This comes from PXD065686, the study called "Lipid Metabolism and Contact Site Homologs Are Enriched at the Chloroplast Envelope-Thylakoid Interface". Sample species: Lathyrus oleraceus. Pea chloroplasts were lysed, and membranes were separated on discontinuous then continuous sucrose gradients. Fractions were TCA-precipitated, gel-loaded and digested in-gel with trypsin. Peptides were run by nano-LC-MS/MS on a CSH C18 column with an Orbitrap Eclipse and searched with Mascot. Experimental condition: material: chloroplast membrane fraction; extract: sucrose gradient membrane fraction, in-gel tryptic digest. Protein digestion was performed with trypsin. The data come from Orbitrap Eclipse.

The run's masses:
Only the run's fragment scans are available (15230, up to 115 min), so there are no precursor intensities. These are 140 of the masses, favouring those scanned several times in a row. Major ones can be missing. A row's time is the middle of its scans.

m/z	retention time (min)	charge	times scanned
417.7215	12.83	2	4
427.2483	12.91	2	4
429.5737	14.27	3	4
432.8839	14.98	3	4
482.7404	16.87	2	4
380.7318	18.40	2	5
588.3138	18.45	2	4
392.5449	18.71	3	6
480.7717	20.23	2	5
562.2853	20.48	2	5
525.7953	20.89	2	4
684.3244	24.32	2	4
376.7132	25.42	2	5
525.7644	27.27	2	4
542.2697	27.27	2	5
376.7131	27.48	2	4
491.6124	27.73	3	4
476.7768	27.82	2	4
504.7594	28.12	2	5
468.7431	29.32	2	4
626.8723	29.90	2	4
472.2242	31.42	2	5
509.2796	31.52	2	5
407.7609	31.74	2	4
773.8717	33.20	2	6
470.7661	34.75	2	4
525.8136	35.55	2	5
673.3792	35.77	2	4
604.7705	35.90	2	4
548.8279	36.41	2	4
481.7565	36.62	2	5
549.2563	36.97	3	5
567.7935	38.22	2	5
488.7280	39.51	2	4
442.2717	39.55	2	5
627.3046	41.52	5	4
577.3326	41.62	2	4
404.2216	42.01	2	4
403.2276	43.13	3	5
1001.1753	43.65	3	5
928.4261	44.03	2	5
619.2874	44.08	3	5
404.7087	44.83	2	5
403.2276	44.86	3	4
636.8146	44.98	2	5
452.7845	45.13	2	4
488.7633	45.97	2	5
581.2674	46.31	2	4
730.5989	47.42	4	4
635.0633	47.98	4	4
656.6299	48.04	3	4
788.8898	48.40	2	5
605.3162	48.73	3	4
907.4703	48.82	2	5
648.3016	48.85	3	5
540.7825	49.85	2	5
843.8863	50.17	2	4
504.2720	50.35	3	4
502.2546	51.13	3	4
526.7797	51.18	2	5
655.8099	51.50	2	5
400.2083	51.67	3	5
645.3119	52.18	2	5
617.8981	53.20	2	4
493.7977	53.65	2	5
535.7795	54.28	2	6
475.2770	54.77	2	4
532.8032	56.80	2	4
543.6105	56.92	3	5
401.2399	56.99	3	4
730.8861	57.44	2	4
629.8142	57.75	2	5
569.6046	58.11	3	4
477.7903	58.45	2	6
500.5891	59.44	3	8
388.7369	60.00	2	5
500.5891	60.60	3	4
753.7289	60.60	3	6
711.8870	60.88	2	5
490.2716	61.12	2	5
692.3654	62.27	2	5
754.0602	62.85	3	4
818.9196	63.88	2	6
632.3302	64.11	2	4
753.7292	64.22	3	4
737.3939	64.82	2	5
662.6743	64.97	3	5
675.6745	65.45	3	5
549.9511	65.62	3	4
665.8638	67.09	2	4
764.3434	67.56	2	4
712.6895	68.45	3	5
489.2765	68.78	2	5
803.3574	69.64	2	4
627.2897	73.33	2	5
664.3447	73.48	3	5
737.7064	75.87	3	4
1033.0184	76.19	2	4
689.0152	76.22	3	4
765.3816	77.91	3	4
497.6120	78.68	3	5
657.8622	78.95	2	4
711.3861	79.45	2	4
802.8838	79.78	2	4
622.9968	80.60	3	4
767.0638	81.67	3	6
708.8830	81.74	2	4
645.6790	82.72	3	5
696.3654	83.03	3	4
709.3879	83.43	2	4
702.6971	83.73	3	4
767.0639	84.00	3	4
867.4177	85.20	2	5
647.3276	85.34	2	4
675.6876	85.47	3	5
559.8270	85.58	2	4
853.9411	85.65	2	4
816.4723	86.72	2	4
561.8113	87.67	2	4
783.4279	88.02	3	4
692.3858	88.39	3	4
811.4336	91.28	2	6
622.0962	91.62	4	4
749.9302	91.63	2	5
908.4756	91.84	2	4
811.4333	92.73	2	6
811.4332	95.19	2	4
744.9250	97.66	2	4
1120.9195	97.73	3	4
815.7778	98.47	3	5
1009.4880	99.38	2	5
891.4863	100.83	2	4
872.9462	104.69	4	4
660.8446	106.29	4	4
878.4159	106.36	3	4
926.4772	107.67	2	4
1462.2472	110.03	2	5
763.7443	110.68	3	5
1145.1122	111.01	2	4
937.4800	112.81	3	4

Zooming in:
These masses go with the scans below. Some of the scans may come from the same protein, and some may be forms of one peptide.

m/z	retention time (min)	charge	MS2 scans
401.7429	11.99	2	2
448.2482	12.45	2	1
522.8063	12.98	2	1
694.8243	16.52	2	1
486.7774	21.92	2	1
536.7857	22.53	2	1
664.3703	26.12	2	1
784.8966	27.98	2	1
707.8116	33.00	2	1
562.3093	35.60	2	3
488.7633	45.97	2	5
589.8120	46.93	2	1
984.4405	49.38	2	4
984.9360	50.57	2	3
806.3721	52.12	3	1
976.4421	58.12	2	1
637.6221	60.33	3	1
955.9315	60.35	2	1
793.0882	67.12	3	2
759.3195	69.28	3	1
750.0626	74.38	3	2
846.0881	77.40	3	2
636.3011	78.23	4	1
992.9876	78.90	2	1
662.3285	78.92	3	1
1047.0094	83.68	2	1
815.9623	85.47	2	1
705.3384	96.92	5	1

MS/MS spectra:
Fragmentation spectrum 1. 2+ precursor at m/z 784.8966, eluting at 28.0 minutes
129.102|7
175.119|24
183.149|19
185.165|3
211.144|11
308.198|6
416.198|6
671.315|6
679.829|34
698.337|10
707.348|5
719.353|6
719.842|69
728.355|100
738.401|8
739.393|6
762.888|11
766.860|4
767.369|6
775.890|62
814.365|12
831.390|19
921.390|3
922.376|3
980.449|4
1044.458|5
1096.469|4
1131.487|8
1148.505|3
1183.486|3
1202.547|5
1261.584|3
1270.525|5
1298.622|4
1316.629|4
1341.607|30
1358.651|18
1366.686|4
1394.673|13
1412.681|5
Identified fragments: 175.12 [y1], 183.15 [a2], 211.14 [b2], 308.20 [b3], 416.20 [y6^2], 671.32 [y11-NH3^2], 679.83 [y11^2], 719.35 [y12-H2O^2], 719.84 [y12-NH3^2], 728.36 [y12^2], 738.40 [b7], 775.89 [precursor-H2O^2], 814.37 [y6-NH3], 831.39 [y6], 1044.46 [y8-NH3], 1131.49 [y9-NH3], 1148.51 [y9], 1261.58 [y10], 1341.61 [y11-NH3], 1358.65 [y11], 1366.69 [a12], 1394.67 [b12]
Top hit: LPPLSTEPNRC[+57.0215]ER
Probability correct: 99%
Protein: Thylakoid lumenal 17.4 kDa protein (KIW84_052352, A0A9D4WPU8)

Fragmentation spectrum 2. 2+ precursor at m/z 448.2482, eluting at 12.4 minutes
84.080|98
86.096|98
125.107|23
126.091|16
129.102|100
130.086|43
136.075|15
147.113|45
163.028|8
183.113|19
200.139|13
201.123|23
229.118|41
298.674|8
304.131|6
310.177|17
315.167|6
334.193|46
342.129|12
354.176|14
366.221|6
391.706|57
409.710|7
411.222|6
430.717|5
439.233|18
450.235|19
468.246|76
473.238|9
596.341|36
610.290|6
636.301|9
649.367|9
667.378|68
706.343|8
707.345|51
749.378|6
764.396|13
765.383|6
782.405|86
Identified fragments: 84.08 [imm(K-NH3)], 86.10 [imm(L/I)], 129.10 [y1-H2O], 130.09 [y1-NH3], 136.08 [imm(Y)], 147.11 [y1], 200.14 [internal AK], 201.12 [a2], 229.12 [b2], 298.67 [y5^2], 310.18 [y2], 315.17 [internal DAK], 334.19 [y6^2], 391.71 [y7^2], 411.22 [y3], 450.24 [y4-H2O], 468.25 [y4], 596.34 [y5], 649.37 [y6-H2O], 667.38 [y6], 749.38 [b7], 764.40 [y7-H2O], 765.38 [y7-NH3], 782.41 [y7]
Top hit: LDAKGTYK
Probability correct: 99%
Protein: Plastocyanin, chloroplastic (PETE, P16002)

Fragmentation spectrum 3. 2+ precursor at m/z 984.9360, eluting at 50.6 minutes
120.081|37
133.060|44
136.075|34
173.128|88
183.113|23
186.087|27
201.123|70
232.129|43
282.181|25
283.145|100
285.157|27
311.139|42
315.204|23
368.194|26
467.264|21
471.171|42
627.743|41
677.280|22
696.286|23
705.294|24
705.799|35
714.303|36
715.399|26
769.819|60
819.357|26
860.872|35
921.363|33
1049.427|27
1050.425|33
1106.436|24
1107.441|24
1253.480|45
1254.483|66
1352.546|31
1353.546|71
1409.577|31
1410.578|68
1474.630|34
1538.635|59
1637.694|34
Identified fragments: 120.08 [imm(F)], 133.06 [y1], 136.08 [imm(Y)], 186.09 [internal GAG], 232.13 [y2], 283.15 [a2], 285.16 [internal VGQ], 311.14 [b2], 471.17 [b3], 696.29 [b13-H2O^2], 705.29 [b13^2], 705.80 [b13^2 M+1], 860.87 [b16-NH3^2], 921.36 [b7], 1049.43 [b9], 1050.43 [b9 M+1], 1106.44 [b10], 1107.44 [b10 M+1], 1253.48 [b11], 1254.48 [b11 M+1], 1352.55 [b12], 1409.58 [b13]
Top hit: FYC[+57.0215]SPHQ[+0.9840]GAGM[+15.9949]VGQVTVN
Probability correct: 95%
Protein: Plastocyanin, chloroplastic (PETE, P16002)

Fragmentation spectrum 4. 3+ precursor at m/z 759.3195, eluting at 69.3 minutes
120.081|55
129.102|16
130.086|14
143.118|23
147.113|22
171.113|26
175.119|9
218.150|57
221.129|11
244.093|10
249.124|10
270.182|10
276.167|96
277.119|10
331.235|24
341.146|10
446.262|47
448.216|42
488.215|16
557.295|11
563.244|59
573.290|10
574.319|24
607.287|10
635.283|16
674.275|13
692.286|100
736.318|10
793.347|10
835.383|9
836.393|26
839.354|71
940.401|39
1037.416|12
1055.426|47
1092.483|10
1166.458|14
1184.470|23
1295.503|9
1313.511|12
Identified fragments: 120.08 [imm(F)], 143.12 [a2], 171.11 [b2], 175.12 [y1], 221.13 [internal TF-CO], 244.09 [internal DQ], 249.12 [internal TF], 270.18 [b3], 276.17 [y2], 277.12 [internal EF], 448.22 [y4], 563.24 [y5], 573.29 [b6], 674.28 [y6-H2O], 692.29 [y6], 835.38 [b8], 839.35 [y7], 940.40 [y8], 1037.42 [y9-H2O], 1055.43 [y9], 1092.48 [b10], 1166.46 [y10-H2O], 1184.47 [y10], 1295.50 [y11-H2O], 1313.51 [y11]
Top hit: VAVSSEFDQEEDTFEDGDTR
Probability correct: 99%
Protein: RNA-binding protein cp29b (KIW84_061957, A0A9D4W3X4)

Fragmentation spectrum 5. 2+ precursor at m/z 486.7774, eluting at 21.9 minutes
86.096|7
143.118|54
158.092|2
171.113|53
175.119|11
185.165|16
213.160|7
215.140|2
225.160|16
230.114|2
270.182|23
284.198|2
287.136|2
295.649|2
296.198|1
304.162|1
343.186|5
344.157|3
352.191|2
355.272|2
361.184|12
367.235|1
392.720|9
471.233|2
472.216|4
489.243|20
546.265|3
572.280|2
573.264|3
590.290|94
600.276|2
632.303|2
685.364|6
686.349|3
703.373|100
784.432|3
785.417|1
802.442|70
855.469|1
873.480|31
Identified fragments: 86.10 [imm(L/I)], 143.12 [a2], 158.09 [y1-NH3], 171.11 [b2], 175.12 [y1], 185.17 [internal VL-CO], 213.16 [internal VL], 215.14 [internal LT], 230.11 [internal TQ], 270.18 [b3], 284.20 [internal AVL], 287.14 [y2-NH3], 295.65 [y5^2], 304.16 [y2], 343.19 [y6-H2O^2], 344.16 [y3-NH3], 352.19 [y6^2], 361.18 [y3], 392.72 [y7-H2O^2], 471.23 [y4-H2O], 472.22 [y4-NH3], 489.24 [y4], 572.28 [y5-H2O], 573.26 [y5-NH3], 590.29 [y5], 685.36 [y6-H2O], 686.35 [y6-NH3], 703.37 [y6], 784.43 [y7-H2O], 785.42 [y7-NH3], 802.44 [y7], 855.47 [y8-H2O], 873.48 [y8]
Top hit: VAVLTQGER
Probability correct: 99%
Protein: Ribosomal protein (KIW84_074861, A0A9D4VTE2)

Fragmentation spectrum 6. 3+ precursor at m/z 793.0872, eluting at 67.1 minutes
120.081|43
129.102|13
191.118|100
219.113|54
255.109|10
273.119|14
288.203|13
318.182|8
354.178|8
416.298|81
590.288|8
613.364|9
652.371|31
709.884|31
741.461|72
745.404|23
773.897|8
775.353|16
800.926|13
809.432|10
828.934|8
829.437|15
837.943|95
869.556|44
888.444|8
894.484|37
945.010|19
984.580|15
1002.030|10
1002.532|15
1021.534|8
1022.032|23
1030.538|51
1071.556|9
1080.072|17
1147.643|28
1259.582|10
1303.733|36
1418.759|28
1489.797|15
Identified fragments: 120.08 [imm(F)], 129.10 [y1-H2O], 191.12 [a2], 219.11 [b2], 255.11 [internal GNT-H2O], 273.12 [internal GNT], 318.18 [b3], 416.30 [y3], 590.29 [b6], 652.37 [y11^2], 709.88 [y12^2], 741.46 [y6], 745.40 [y13^2], 800.93 [y14-NH3^2], 809.43 [y14^2], 828.93 [y15-H2O^2], 829.44 [y15-NH3^2], 837.94 [y15^2], 869.56 [y7], 894.48 [y16^2], 945.01 [y17^2], 984.58 [y8], 1002.03 [y18^2], 1002.53 [y18^2 M+1], 1021.53 [y19-H2O^2], 1022.03 [y19-NH3^2], 1030.54 [y19^2], 1071.56 [y20-NH3^2], 1080.07 [y20^2], 1147.64 [y9], 1303.73 [y11], 1418.76 [y12], 1489.80 [y13]
Top hit: AFVGNTIGQAN[+0.9840]GVYDKPLDLRK
Probability correct: 99%
Protein: Thylakoid lumenal 17.4 kDa protein (KIW84_052352, A0A9D4WPU8)

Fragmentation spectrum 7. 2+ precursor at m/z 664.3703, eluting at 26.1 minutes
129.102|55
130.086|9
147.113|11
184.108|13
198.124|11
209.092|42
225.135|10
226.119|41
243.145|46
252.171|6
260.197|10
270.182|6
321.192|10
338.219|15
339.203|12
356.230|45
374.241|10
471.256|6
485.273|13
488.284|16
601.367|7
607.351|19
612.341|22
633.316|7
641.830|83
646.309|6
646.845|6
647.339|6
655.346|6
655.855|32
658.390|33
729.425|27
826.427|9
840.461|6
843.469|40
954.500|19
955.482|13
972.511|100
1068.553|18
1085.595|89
Identified fragments: 129.10 [y1-H2O], 130.09 [y1-NH3], 147.11 [y1], 225.14 [b2-H2O], 226.12 [b2-NH3], 243.15 [b2], 260.20 [y2], 338.22 [b3-H2O], 339.20 [b3-NH3], 356.23 [b3], 374.24 [y3], 471.26 [y4-NH3], 485.27 [b4], 488.28 [y4], 601.37 [y5], 607.35 [y11^2], 655.86 [precursor-NH3^2], 658.39 [y6], 729.43 [y7], 840.46 [b8], 843.47 [y8], 954.50 [b9], 955.48 [y9-NH3], 972.51 [y9], 1068.55 [b10], 1085.60 [y10]
Top hit: NKIENAGLNNLK
Probability correct: 99%
Protein: Protein COFACTOR ASSEMBLY OF COMPLEX C SUBUNIT B ccb2 (KIW84_013222, A0A9D5GXE5)

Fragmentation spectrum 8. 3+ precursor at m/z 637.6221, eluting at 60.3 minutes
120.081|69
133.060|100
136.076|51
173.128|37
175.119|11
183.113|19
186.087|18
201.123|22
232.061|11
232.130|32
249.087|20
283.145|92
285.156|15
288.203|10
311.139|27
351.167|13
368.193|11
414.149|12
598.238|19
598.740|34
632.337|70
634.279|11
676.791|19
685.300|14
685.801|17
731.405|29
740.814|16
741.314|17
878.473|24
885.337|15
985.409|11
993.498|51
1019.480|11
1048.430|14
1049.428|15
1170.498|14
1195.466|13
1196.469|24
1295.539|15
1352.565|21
Against scan 3, this peptide measures about 58.01 Da lighter. The peaks in common include scan 3's b2, y1 and y2. Moved by the same mass: scan 3's b10 to 1048.43, b11 to 1195.47.
Identified fragments: 120.08 [imm(F)], 133.06 [y1], 136.08 [imm(Y)], 173.13 [internal VT-CO], 183.11 [internal VT-H2O], 186.09 [internal QG], 201.12 [internal VT], 232.13 [y2], 283.15 [a2], 285.16 [internal VGQ], 311.14 [b2], 414.15 [b3], 598.24 [b5], 1048.43 [b10], 1049.43 [b10 M+1], 1195.47 [b11]
Top hit: FYCSPHQGAGM[+15.9949]VGQVTVN
Probability correct: 90%
Protein: Plastocyanin, chloroplastic (PETE, P16002)

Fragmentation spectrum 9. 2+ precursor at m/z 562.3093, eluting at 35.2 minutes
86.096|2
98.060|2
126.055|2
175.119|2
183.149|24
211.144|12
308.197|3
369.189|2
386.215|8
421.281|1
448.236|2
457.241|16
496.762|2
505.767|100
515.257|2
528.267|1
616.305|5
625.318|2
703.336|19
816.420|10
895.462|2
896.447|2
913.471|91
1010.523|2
Relative to scan 1, this peptide measures about 445.17 Da lighter. Recurring here: that scan's b2, b3 and y1. Moved by the same mass, divided by the ion's charge: scan 1's y6 to 386.22 (y3 here), y9 to 703.34 (y6 here), y10 to 816.42 (y7 here), y11 to 913.47 (y8 here), y11^2 to 457.24 (y8^2 here).
Identified fragments: 86.10 [imm(L/I)], 175.12 [y1], 183.15 [a2], 211.14 [b2], 308.20 [b3], 369.19 [y3-NH3], 386.22 [y3], 421.28 [b4], 448.24 [y8-H2O^2], 457.24 [y8^2], 496.76 [y9-H2O^2], 505.77 [y9^2], 515.26 [y4], 528.27 [internal PLSTE], 616.31 [y5], 625.32 [internal PPLSTE], 703.34 [y6], 816.42 [y7], 895.46 [y8-H2O], 896.45 [y8-NH3], 913.47 [y8], 1010.52 [y9]
Top hit: LPPLSTEPNR
Probability correct: 99%
Protein: Thylakoid lumenal 17.4 kDa protein (KIW84_052352, A0A9D4WPU8)

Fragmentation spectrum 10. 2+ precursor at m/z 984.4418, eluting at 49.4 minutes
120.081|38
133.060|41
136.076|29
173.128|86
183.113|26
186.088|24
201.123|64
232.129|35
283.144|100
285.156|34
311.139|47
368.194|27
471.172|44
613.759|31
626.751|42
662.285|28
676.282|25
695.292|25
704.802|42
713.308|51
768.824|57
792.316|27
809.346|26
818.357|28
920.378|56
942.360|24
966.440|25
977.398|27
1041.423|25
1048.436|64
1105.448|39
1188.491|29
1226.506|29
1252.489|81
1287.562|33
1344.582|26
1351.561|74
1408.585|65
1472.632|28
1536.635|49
Against scan 8, the neutral mass is about 57.02 Da heavier. Shared peaks include that scan's b2, y1 and y2. Moved by the same mass: scan 8's b3 to 471.17, b10 to 1105.45, b11 to 1252.49.
Identified fragments: 120.08 [imm(F)], 133.06 [y1], 136.08 [imm(Y)], 173.13 [internal VT-CO], 183.11 [internal VT-H2O], 186.09 [internal QG], 201.12 [internal VT], 232.13 [y2], 283.14 [a2], 285.16 [internal VGQ], 311.14 [b2], 471.17 [b3], 626.75 [b11^2], 676.28 [b12^2], 704.80 [b13^2], 768.82 [b14^2], 792.32 [b6], 809.35 [b15-H2O^2], 818.36 [b15^2], 920.38 [b7], 977.40 [b8], 1048.44 [b9], 1105.45 [b10], 1188.49 [b11-CH4SO], 1252.49 [b11], 1287.56 [b12-CH4SO], 1344.58 [b13-CH4SO], 1351.56 [b12], 1408.59 [b13], 1472.63 [b14-CH4SO], 1536.64 [b14]
Top hit: FYC[+57.0215]SPHQGAGM[+15.9949]VGQVTVN
Probability correct: 99%
Protein: Plastocyanin, chloroplastic (PETE, P16002)

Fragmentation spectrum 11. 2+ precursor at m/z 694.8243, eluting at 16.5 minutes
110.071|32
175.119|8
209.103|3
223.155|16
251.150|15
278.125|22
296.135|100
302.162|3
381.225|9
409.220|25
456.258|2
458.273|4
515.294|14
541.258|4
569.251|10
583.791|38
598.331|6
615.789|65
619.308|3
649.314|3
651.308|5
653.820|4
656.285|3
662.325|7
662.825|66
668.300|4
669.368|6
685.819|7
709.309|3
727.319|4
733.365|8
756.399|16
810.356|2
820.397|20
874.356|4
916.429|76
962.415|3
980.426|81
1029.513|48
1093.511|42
Identified fragments: 110.07 [imm(H)], 175.12 [y1], 209.10 [internal AH], 223.16 [internal HI-CO], 251.15 [internal HI], 278.13 [b3-H2O], 296.14 [b3], 381.23 [a4], 409.22 [b4], 458.27 [y4], 515.29 [y5], 541.26 [a5], 569.25 [b5], 583.79 [y11-CH4SO^2], 598.33 [y6-CH4SO], 615.79 [y11^2], 619.31 [y12-CH4SO^2], 651.31 [y12^2], 656.29 [b6], 662.33 [y6], 662.83 [precursor-CH4SO^2], 669.37 [y7-CH4SO], 685.82 [precursor-H2O^2], 709.31 [b7-H2O], 727.32 [b7], 733.37 [y7], 756.40 [y8-CH4SO], 810.36 [b8-CH4SO], 820.40 [y8], 874.36 [b8], 916.43 [y9-CH4SO], 962.42 [y9-H2O], 980.43 [y9], 1029.51 [y10-CH4SO], 1093.51 [y10]
Top hit: SAHIC[+57.0215]SAM[+15.9949]GPSVR
Probability correct: 99%
Protein: Ribosomal protein (KIW84_074861, A0A9D4VTE2)

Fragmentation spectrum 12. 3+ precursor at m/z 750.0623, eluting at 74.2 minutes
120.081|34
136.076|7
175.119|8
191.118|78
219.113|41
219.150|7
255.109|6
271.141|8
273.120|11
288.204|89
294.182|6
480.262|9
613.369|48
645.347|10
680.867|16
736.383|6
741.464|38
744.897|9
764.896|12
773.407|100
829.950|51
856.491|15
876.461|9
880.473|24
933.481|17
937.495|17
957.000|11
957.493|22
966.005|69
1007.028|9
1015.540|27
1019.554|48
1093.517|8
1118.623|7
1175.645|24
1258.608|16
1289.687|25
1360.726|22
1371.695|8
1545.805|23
Relative to scan 6, this peptide measures about 129.07 Da lighter. Shared peaks include that scan's b2. Shifted by that mass, divided by the ion's charge: that scan's y12 to 1289.69 (y11 here), y12^2 to 645.35 (y11^2 here), y13 to 1360.73 (y12 here), y13^2 to 680.87 (y12^2 here), y14^2 to 744.90 (y13^2 here).
Identified fragments: 120.08 [imm(F)], 136.08 [imm(Y)], 175.12 [y1], 191.12 [a2], 219.11 [b2], 255.11 [internal GNT-H2O], 271.14 [internal VGN], 273.12 [internal GNT], 288.20 [y2], 613.37 [y5], 645.35 [y11^2], 680.87 [y12^2], 736.38 [y13-NH3^2], 741.46 [y6], 744.90 [y13^2], 764.90 [y14-NH3^2], 773.41 [y14^2], 829.95 [y15^2], 856.49 [y7], 880.47 [y16^2], 937.50 [y17^2], 957.00 [y18-H2O^2], 957.49 [y18-NH3^2], 966.01 [y18^2], 1007.03 [y19-NH3^2], 1015.54 [y19^2], 1019.55 [y8], 1118.62 [y9], 1175.65 [y10], 1289.69 [y11], 1360.73 [y12], 1545.81 [y14]
Top hit: AFVGNTIGQANGVYDKPLDLR
Probability correct: 99%
Protein: Thylakoid lumenal 17.4 kDa protein (KIW84_052352, A0A9D4WPU8)
Probably mixed in: YGANC[+57.0215]GPEAVWFK, charge 2, m/z 749.84; its peaks: 294.18 [y2], 480.26 [y3], 876.46 [y7], 933.48 [y8], 1093.52 [y9]

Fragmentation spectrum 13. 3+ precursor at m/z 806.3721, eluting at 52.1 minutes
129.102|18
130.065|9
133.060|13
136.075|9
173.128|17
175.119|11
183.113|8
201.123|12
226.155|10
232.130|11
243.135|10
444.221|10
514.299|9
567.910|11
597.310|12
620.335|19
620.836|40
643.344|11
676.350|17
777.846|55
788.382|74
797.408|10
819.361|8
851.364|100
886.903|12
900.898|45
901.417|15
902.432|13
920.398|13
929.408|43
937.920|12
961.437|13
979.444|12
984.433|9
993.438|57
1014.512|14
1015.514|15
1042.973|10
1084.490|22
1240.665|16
Against scan 10, the neutral mass is about 449.23 Da heavier. Recurring here: scan 10's y1 and y2. Shifted by that mass, divided by the ion's charge: that scan's b3 to 920.40 (b7 here), b11^2 to 851.36 (b15^2 here), b12^2 to 900.90 (b16^2 here), b13^2 to 929.41 (b17^2 here), b14^2 to 993.44 (b18^2 here).
Identified fragments: 133.06 [y1], 136.08 [imm(Y)], 173.13 [internal VT-CO], 183.11 [internal VT-H2O], 201.12 [internal VT], 232.13 [y2], 597.31 [b5], 777.85 [b14^2], 851.36 [b15^2], 900.90 [b16^2], 920.40 [b7], 929.41 [b17^2], 993.44 [b18^2], 1042.97 [b19^2], 1084.49 [b20-H2O^2]
Top hit: GTYKFYC[+57.0215]SPHQGAGM[+15.9949]VGQVTVN
Probability correct: 99%
Protein: Plastocyanin, chloroplastic (PETE, P16002)

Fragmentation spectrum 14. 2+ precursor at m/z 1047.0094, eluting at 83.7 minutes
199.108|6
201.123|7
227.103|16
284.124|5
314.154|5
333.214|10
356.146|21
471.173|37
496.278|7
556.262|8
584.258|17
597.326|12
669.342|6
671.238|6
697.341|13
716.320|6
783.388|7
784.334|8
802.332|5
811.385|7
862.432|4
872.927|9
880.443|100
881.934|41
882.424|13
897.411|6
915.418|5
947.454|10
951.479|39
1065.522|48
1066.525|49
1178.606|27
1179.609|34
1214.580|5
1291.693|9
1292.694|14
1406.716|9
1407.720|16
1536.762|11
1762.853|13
Identified fragments: 199.11 [internal PE-CO], 201.12 [b2], 227.10 [internal PE], 284.12 [internal PGE], 314.15 [b3-H2O], 333.21 [y3], 356.15 [internal PEE], 471.17 [internal PEED], 496.28 [y4], 584.26 [internal PEEDL], 597.33 [y5], 697.34 [internal PEEDLL], 783.39 [y7], 802.33 [b7], 862.43 [y8-H2O], 872.93 [y16-NH3^2], 880.44 [y8], 897.41 [b8-H2O], 915.42 [b8], 951.48 [y9], 1065.52 [y10], 1066.53 [y10 M+1], 1178.61 [y11], 1179.61 [y11 M+1], 1291.69 [y12], 1292.69 [y12 M+1], 1406.72 [y13]
Top hit: ISMPEEDLLNAPGETYSVK
Probability correct: 99%
Protein: Plastocyanin, chloroplastic (PETE, P16002)

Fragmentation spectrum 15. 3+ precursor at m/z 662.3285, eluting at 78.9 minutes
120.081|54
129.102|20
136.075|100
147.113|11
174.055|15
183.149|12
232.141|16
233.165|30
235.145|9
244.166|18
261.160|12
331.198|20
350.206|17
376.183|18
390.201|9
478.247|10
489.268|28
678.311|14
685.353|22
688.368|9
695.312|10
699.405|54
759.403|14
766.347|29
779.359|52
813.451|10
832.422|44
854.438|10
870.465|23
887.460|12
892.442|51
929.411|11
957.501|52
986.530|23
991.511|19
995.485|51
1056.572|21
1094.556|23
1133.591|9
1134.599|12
Identified fragments: 120.08 [imm(F)], 129.10 [y1-H2O], 136.08 [imm(Y)], 147.11 [y1], 233.17 [a2], 261.16 [b2], 350.21 [y6^2], 376.18 [y3], 390.20 [b3], 489.27 [y4], 695.31 [b6], 699.41 [y6], 766.35 [b7], 813.45 [y7], 870.47 [y8], 929.41 [b8], 957.50 [y9], 1056.57 [y10]
Top hit: FLEASM[+15.9949]AYVSGNPILNDK
Probability correct: 99%
Protein: PGR5-like protein 1A (KIW84_042086, A0A9D4XBN5)

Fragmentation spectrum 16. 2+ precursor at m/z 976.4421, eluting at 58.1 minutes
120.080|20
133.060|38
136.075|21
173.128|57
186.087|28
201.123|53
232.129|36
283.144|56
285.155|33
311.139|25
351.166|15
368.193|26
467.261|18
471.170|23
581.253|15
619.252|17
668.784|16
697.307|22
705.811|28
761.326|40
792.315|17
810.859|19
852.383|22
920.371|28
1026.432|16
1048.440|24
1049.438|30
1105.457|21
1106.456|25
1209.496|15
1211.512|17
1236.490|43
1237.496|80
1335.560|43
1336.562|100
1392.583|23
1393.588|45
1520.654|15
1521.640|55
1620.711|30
Relative to scan 10, the neutral mass is about 16.00 Da lighter. The peaks in common include scan 10's b2, b3, b6, b7, b9, b10, y1 and y2. Shifted by that mass: scan 10's b11 to 1236.49, b12 to 1335.56, b13 to 1392.58, b14 to 1520.65.
Identified fragments: 120.08 [imm(F)], 133.06 [y1], 136.08 [imm(Y)], 186.09 [internal GAG], 232.13 [y2], 283.14 [a2], 285.16 [internal VGQ], 311.14 [b2], 471.17 [b3], 792.32 [b6], 920.37 [b7], 1048.44 [b9], 1049.44 [b9 M+1], 1105.46 [b10], 1106.46 [b10 M+1], 1236.49 [b11], 1335.56 [b12], 1392.58 [b13], 1520.65 [b14]
Top hit: FYC[+57.0215]SPHQGAGMVGQVTVN
Probability correct: 99%
Protein: Plastocyanin, chloroplastic (PETE, P16002)

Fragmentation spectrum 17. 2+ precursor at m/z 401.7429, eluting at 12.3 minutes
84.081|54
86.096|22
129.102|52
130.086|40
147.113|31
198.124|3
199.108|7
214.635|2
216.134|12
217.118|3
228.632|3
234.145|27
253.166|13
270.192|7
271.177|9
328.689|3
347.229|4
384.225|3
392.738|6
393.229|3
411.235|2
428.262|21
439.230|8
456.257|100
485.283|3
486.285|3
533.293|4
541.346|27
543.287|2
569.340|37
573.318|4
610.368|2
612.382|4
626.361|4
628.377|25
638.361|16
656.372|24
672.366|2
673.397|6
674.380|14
Identified fragments: 84.08 [imm(K-NH3)], 86.10 [imm(L/I)], 129.10 [y1-H2O], 130.09 [y1-NH3], 147.11 [y1], 216.13 [y2-H2O], 217.12 [y2-NH3], 228.63 [b4^2], 234.15 [y2], 253.17 [b2-NH3], 270.19 [b2], 328.69 [b6^2], 347.23 [y3], 392.74 [precursor-H2O^2], 393.23 [precursor-NH3^2], 428.26 [a4], 439.23 [b4-NH3], 456.26 [b4], 533.29 [y5], 541.35 [a5], 569.34 [b5], 628.38 [a6], 638.36 [b6-H2O], 656.37 [b6], 672.37 [y6-NH3]
Top hit: LRGEISK
Probability correct: 98%
Protein: Acetyl-coenzyme A carboxylase carboxyl transferase subunit alpha, chloroplastic (ACCA, Q41008)

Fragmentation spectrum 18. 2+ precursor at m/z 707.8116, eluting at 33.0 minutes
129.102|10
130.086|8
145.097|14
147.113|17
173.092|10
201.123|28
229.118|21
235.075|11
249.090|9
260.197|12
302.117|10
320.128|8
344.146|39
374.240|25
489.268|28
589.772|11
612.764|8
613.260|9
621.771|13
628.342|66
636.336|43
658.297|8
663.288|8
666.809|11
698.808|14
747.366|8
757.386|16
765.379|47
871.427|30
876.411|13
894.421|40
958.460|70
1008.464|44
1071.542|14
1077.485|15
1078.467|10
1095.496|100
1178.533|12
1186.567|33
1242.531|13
Identified fragments: 129.10 [y1-H2O], 130.09 [y1-NH3], 145.10 [a2], 147.11 [y1], 173.09 [b2], 235.08 [internal M[+15.9949]S], 249.09 [internal TM[+15.9949]], 260.20 [y2], 302.12 [b3-H2O], 320.13 [b3], 374.24 [y3], 489.27 [y4], 589.77 [y10-CH4SO^2], 612.76 [y10-H2O^2], 613.26 [y10-NH3^2], 621.77 [y10^2], 636.34 [y5], 663.29 [y11-H2O^2], 698.81 [precursor-H2O^2], 747.37 [y6-H2O], 765.38 [y6], 876.41 [y7-H2O], 894.42 [y7], 1008.46 [y8], 1077.49 [y9-H2O], 1078.47 [y9-NH3], 1095.50 [y9], 1178.53 [y10-CH4SO], 1242.53 [y10]
Top hit: ATM[+15.9949]SNEEFDNLK
Probability correct: 99%
Protein: PGR5-like protein 1A (KIW84_042086, A0A9D4XBN5)
Probably mixed in: VEDLSNEPQVER, charge 2, m/z 707.84; its peaks: 229.12 [b2], 344.15 [b3], 628.34 [y5], 757.39 [y6], 871.43 [y7], 958.46 [y8], 1071.54 [y9], 1186.57 [y10]

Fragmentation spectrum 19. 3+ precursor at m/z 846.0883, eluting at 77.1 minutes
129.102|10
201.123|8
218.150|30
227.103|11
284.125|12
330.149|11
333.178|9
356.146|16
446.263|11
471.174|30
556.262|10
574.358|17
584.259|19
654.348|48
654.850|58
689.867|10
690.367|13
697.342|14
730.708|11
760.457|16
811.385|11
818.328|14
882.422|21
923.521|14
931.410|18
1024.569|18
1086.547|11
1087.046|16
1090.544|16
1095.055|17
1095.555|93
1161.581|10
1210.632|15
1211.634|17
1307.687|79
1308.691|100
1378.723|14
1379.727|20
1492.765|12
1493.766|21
Identified fragments: 129.10 [y1-H2O], 201.12 [b2], 218.15 [y2], 227.10 [internal PE], 284.13 [internal PGE], 330.15 [b3-H2O], 333.18 [y3], 356.15 [internal PEE], 446.26 [y4], 471.17 [internal PEED], 574.36 [y5], 584.26 [internal PEEDL], 654.35 [y12^2], 654.85 [y12^2 M+1], 689.87 [y13^2], 690.37 [y13^2 M+1], 697.34 [internal PEEDLL], 760.46 [y7], 818.33 [b7], 923.52 [y8], 931.41 [b8], 1024.57 [y9], 1086.55 [y20-NH3^2], 1087.05 [y20-NH3^2 M+1], 1095.06 [y20^2], 1210.63 [y11], 1211.63 [y11 M+1], 1307.69 [y12], 1308.69 [y12 M+1], 1378.72 [y13], 1379.73 [y13 M+1], 1492.77 [y14], 1493.77 [y14 M+1]
Top hit: ISM[+15.9949]PEEDLLNAPGETYSVKLDAK
Probability correct: 99%
Protein: Plastocyanin, chloroplastic (PETE, P16002)

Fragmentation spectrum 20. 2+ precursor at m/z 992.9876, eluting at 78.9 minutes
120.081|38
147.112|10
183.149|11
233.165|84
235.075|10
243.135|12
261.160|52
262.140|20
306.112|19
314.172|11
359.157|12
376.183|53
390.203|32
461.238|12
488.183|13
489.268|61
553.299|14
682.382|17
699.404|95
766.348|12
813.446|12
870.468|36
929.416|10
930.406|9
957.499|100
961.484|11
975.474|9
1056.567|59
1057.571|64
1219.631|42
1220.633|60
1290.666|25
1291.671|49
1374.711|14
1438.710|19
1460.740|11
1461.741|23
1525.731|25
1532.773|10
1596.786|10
The same neutral mass as scan 15, at another charge and at about the same time. The peaks in common include that scan's y1, y3, y4, y6, y7, y8, y9 and y10.
Identified fragments: 120.08 [imm(F)], 147.11 [y1], 233.17 [a2], 235.08 [internal SM[+15.9949]], 243.14 [internal LE], 261.16 [b2], 262.14 [y2], 306.11 [internal ASM[+15.9949]], 314.17 [internal LEA], 359.16 [y3-NH3], 376.18 [y3], 390.20 [b3], 461.24 [b4], 489.27 [y4], 553.30 [internal PILND], 682.38 [y6-NH3], 699.40 [y6], 766.35 [b7], 813.45 [y7], 870.47 [y8], 929.42 [b8], 957.50 [y9], 1056.57 [y10], 1057.57 [y10 M+1], 1219.63 [y11], 1220.63 [y11 M+1], 1290.67 [y12], 1460.74 [y14-CH4SO]
Top hit: FLEASM[+15.9949]AYVSGNPILNDK
Probability correct: 99%
Protein: PGR5-like protein 1A (KIW84_042086, A0A9D4XBN5)

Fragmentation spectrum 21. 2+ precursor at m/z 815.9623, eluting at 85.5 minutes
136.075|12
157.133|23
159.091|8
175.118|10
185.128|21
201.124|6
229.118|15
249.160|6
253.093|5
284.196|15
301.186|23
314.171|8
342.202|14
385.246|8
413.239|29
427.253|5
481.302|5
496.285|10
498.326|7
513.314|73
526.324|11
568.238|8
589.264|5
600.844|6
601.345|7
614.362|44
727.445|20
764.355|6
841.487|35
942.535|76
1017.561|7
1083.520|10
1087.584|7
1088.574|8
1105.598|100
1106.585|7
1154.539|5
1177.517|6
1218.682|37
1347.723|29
Identified fragments: 136.08 [imm(Y)], 157.13 [a2], 175.12 [y1], 185.13 [b2], 201.12 [internal VE-CO], 229.12 [internal VE], 284.20 [b3], 342.20 [internal LVE], 385.25 [a4], 413.24 [b4], 496.29 [y4-NH3], 498.33 [a5], 513.31 [y4], 526.32 [b5], 600.84 [y10-H2O^2], 601.35 [y10-H2O^2 M+1], 614.36 [y5], 727.45 [y6], 841.49 [y7], 942.54 [y8], 1017.56 [b9], 1087.58 [y9-H2O], 1088.57 [y9-NH3], 1105.60 [y9], 1218.68 [y10], 1347.72 [y11]
Top hit: ALVELYTNLTPIQR
Probability correct: 99%
Protein: Acetyl-coenzyme A carboxylase carboxyl transferase subunit alpha, chloroplastic (ACCA, Q41008)

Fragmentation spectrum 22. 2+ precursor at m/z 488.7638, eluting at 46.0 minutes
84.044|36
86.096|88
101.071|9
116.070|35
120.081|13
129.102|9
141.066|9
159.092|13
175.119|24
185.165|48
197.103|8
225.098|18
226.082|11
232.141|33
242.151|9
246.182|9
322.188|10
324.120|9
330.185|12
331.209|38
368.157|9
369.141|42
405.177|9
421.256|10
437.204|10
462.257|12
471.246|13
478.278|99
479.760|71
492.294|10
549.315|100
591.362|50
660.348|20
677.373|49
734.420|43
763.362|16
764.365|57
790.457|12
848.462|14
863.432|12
Identified fragments: 84.04 [imm(Q-NH3)], 86.10 [imm(L/I)], 101.07 [imm(Q)], 120.08 [imm(F)], 175.12 [y1], 322.19 [y2], 421.26 [y3], 479.76 [precursor-H2O^2], 492.29 [y4], 549.32 [y5], 660.35 [y6-NH3], 677.37 [y6], 790.46 [y7]
Top hit: ADLQGAVFR
Probability correct: 99%
Protein: Thylakoid lumenal 17.4 kDa protein (KIW84_052352, A0A9D4WPU8)

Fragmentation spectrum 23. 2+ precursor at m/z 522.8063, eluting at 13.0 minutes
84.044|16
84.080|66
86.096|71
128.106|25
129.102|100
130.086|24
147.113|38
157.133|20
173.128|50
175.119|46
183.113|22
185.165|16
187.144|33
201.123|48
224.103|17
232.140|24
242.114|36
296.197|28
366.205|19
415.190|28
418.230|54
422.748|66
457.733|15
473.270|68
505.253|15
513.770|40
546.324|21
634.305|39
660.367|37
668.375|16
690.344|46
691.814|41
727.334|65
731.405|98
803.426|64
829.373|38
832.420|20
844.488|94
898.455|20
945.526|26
Identified fragments: 84.08 [imm(K-NH3)], 86.10 [imm(L/I)], 129.10 [y1-H2O], 130.09 [y1-NH3], 147.11 [y1], 173.13 [a2], 183.11 [b2-H2O], 201.12 [b2], 296.20 [b3-H2O], 366.21 [y7^2], 418.23 [y4], 422.75 [y8^2], 473.27 [y9^2], 546.32 [y5], 660.37 [y6], 731.41 [y7], 844.49 [y8], 945.53 [y9]
Top hit: VTLANKPSSK
Probability correct: 99%
Protein: non-specific serine/threonine protein kinase (KIW84_022900, A0A9D5B780)

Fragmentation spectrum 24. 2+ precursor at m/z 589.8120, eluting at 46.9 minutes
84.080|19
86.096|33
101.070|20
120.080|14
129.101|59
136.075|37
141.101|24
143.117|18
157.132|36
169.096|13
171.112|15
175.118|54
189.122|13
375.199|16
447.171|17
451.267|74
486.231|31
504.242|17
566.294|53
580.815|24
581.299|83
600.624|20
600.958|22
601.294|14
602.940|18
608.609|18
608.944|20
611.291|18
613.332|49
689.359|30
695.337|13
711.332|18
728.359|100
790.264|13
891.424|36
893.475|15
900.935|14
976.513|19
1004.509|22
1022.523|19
Identified fragments: 86.10 [imm(L/I)], 136.08 [imm(Y)], 175.12 [y1], 451.27 [y3], 566.29 [y4], 581.30 [precursor-NH3^2], 613.33 [b5], 711.33 [b6-NH3], 728.36 [b6], 891.42 [b7], 893.48 [y7], 976.51 [a8], 1004.51 [b8], 1022.52 [y8]
Top hit: REVLDDYLR
Probability correct: 99%
Protein: Geranylgeranyl diphosphate reductase, chloroplastic (KIW84_041657, A0A9D4XD85)

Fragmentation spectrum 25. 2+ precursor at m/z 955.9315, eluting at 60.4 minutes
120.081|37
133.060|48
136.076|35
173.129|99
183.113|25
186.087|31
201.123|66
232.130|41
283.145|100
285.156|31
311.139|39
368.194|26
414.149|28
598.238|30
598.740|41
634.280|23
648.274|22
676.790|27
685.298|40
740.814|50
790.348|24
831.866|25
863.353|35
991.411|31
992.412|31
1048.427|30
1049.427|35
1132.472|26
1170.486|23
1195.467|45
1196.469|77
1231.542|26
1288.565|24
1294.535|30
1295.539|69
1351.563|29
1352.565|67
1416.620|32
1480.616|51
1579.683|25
The same neutral mass as scan 8, in a different charge state and at about the same time. The peaks in common include scan 8's b2, b3, b5, b10, b11, y1 and y2.
Identified fragments: 120.08 [imm(F)], 133.06 [y1], 136.08 [imm(Y)], 186.09 [internal GAG], 232.13 [y2], 283.15 [a2], 285.16 [internal VGQ], 311.14 [b2], 414.15 [b3], 598.24 [b5], 863.35 [b7], 991.41 [b9], 992.41 [b9 M+1], 1048.43 [b10], 1049.43 [b10 M+1], 1195.47 [b11], 1294.54 [b12], 1351.56 [b13]
Top hit: FYCSPHQGAGM[+15.9949]VGQVTVN
Probability correct: 99%
Protein: Plastocyanin, chloroplastic (PETE, P16002)

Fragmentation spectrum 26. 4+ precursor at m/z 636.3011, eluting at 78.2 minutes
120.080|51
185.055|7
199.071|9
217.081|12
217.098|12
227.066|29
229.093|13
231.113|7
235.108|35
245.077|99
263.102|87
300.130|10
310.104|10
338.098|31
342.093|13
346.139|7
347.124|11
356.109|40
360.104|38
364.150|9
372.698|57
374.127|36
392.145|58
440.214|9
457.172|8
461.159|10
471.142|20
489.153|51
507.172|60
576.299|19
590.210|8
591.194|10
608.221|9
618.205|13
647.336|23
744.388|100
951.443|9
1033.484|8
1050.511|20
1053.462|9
Identified fragments: 120.08 [imm(F)], 229.09 [b2], 300.13 [b3], 342.09 [internal DED-H2O], 360.10 [internal DED], 372.70 [y8^2], 392.15 [internal FDE], 440.21 [internal PAGVD], 507.17 [internal FDED], 576.30 [y6], 647.34 [y7], 744.39 [y8], 951.44 [b9], 1033.48 [b10-NH3], 1050.51 [b10]
Top hit: NNAGFPHNVVFDEDEIPAGVDASK
Probability correct: 90%
Protein: Plastocyanin, chloroplastic (PETE, P16002)

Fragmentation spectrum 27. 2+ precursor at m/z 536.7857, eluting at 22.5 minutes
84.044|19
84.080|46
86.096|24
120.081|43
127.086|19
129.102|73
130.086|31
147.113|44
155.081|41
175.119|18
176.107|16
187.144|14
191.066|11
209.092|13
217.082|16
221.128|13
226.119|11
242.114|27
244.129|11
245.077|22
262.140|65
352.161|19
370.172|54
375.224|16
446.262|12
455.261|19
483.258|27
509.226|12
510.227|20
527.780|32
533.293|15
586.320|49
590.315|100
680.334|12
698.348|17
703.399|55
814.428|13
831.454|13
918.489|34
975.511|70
Identified fragments: 84.04 [imm(Q-NH3)], 84.08 [imm(K-NH3)], 86.10 [imm(L/I)], 127.09 [a2], 129.10 [y1-H2O], 130.09 [y1-NH3], 147.11 [y1], 155.08 [b2], 242.11 [b3], 244.13 [y2-H2O], 262.14 [y2], 352.16 [b4-H2O], 370.17 [b4], 375.22 [y3], 446.26 [y4], 455.26 [a5], 483.26 [b5], 527.78 [precursor-H2O^2], 533.29 [y5], 590.32 [y6], 680.33 [b8-H2O], 698.35 [b8], 703.40 [y7], 814.43 [y8-NH3], 831.45 [y8], 918.49 [y9], 975.51 [y10]
Top hit: PGSQIGSAIDK
Probability correct: 99%
Protein: Acetyl-coenzyme A carboxylase carboxyl transferase subunit alpha, chloroplastic (ACCA, Q41008)

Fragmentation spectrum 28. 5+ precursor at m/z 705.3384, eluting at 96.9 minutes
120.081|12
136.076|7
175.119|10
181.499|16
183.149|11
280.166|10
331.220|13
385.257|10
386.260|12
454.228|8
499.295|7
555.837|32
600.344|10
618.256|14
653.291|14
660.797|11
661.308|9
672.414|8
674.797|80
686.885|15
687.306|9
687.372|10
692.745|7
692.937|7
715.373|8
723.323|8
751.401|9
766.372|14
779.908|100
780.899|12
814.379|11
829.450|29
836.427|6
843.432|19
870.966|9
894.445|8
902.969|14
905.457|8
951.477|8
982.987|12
Identified fragments: 120.08 [imm(F)], 175.12 [y1], 280.17 [y4^2], 331.22 [y2], 499.30 [y8^2], 555.84 [y9^2], 618.26 [b11^2], 672.41 [y5], 674.80 [b12^2], 686.89 [y11^2], 723.32 [b13^2], 751.40 [y12^2], 779.91 [y13^2], 829.45 [y14^2], 870.97 [y15-CH4SO^2], 902.97 [y15^2], 982.99 [y16^2]
Top hit: KM[+15.9949]DNC[+57.0215]KPC[+57.0215]GGAIPLC[+57.0215]M[+15.9949]VGEFDLPLDIIDRR
Probability correct: 99%
Protein: Geranylgeranyl diphosphate reductase, chloroplastic (KIW84_041657, A0A9D4XD85)

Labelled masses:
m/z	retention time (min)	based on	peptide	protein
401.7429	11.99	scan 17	LRGEISK	ACCA
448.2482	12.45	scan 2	LDAKGTYK	PETE
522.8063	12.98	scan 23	VTLANKPSSK	non-specific serine/threonine protein kinase (A0A9D5B780)
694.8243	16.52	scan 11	SAHIC[+57.0215]SAM[+15.9949]GPSVR	Ribosomal protein (A0A9D4VTE2)
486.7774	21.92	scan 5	VAVLTQGER	Ribosomal protein (A0A9D4VTE2)
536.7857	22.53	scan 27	PGSQIGSAIDK	ACCA
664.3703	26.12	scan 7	NKIENAGLNNLK	Protein COFACTOR ASSEMBLY OF COMPLEX C SUBUNIT B ccb2 (A0A9D5GXE5)
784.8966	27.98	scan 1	LPPLSTEPNRC[+57.0215]ER	Thylakoid lumenal 17.4 kDa protein (A0A9D4WPU8)
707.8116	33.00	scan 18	ATM[+15.9949]SNEEFDNLK	PGR5-like protein 1A (A0A9D4XBN5)
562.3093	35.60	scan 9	LPPLSTEPNR	Thylakoid lumenal 17.4 kDa protein (A0A9D4WPU8)
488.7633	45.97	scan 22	ADLQGAVFR	Thylakoid lumenal 17.4 kDa protein (A0A9D4WPU8)
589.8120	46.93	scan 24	REVLDDYLR	Geranylgeranyl diphosphate reductase, chloroplastic (A0A9D4XD85)
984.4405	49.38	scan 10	FYC[+57.0215]SPHQGAGM[+15.9949]VGQVTVN	PETE
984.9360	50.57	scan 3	FYC[+57.0215]SPHQ[+0.9840]GAGM[+15.9949]VGQVTVN	PETE
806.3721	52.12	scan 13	GTYKFYC[+57.0215]SPHQGAGM[+15.9949]VGQVTVN	PETE
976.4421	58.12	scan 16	FYC[+57.0215]SPHQGAGMVGQVTVN	PETE
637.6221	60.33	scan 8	FYCSPHQGAGM[+15.9949]VGQVTVN	PETE
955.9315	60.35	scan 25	FYCSPHQGAGM[+15.9949]VGQVTVN	PETE
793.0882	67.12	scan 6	AFVGNTIGQAN[+0.9840]GVYDKPLDLRK	Thylakoid lumenal 17.4 kDa protein (A0A9D4WPU8)
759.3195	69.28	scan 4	VAVSSEFDQEEDTFEDGDTR	RNA-binding protein cp29b (A0A9D4W3X4)
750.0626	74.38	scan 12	AFVGNTIGQANGVYDKPLDLR	Thylakoid lumenal 17.4 kDa protein (A0A9D4WPU8)
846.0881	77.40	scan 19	ISM[+15.9949]PEEDLLNAPGETYSVKLDAK	PETE
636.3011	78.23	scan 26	NNAGFPHNVVFDEDEIPAGVDASK	PETE
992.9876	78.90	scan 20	FLEASM[+15.9949]AYVSGNPILNDK	PGR5-like protein 1A (A0A9D4XBN5)
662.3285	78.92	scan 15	FLEASM[+15.9949]AYVSGNPILNDK	PGR5-like protein 1A (A0A9D4XBN5)
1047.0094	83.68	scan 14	ISMPEEDLLNAPGETYSVK	PETE
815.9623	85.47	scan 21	ALVELYTNLTPIQR	ACCA
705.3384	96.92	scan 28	KM[+15.9949]DNC[+57.0215]KPC[+57.0215]GGAIPLC[+57.0215]M[+15.9949]VGEFDLPLDIIDRR	Geranylgeranyl diphosphate reductase, chloroplastic (A0A9D4XD85)

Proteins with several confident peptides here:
- Scans 1, 6, 9, 12 and 22: 5 peptides of Thylakoid lumenal 17.4 kDa protein (KIW84_052352, A0A9D4WPU8). These scans cover residues 87-121 and 184-192 of its 241 residues.
- Scans 2, 3, 8, 10, 13, 14, 16, 19, 25 and 26: 6 peptides of Plastocyanin, chloroplastic (PETE, P16002). These scans cover residues 100-168 of its 168 residues.
- Scans 5 and 11: 2 peptides of Ribosomal protein (KIW84_074861, A0A9D4VTE2). These scans cover residues 208-216 and 344-356 of its 370 residues.
- Scans 15, 18 and 20: 2 peptides of PGR5-like protein 1A (KIW84_042086, A0A9D4XBN5). These scans cover residues 145-156 and 176-193 of its 356 residues.
- Scans 17, 21 and 27: 3 peptides of Acetyl-coenzyme A carboxylase carboxyl transferase subunit alpha, chloroplastic (ACCA, Q41008). These scans cover residues 134-147, 464-474 and 611-617 of its 875 residues.
- Scans 24 and 28: 2 peptides of Geranylgeranyl diphosphate reductase, chloroplastic (KIW84_041657, A0A9D4XD85). These scans cover residues 82-111 and 142-150 of its 462 residues.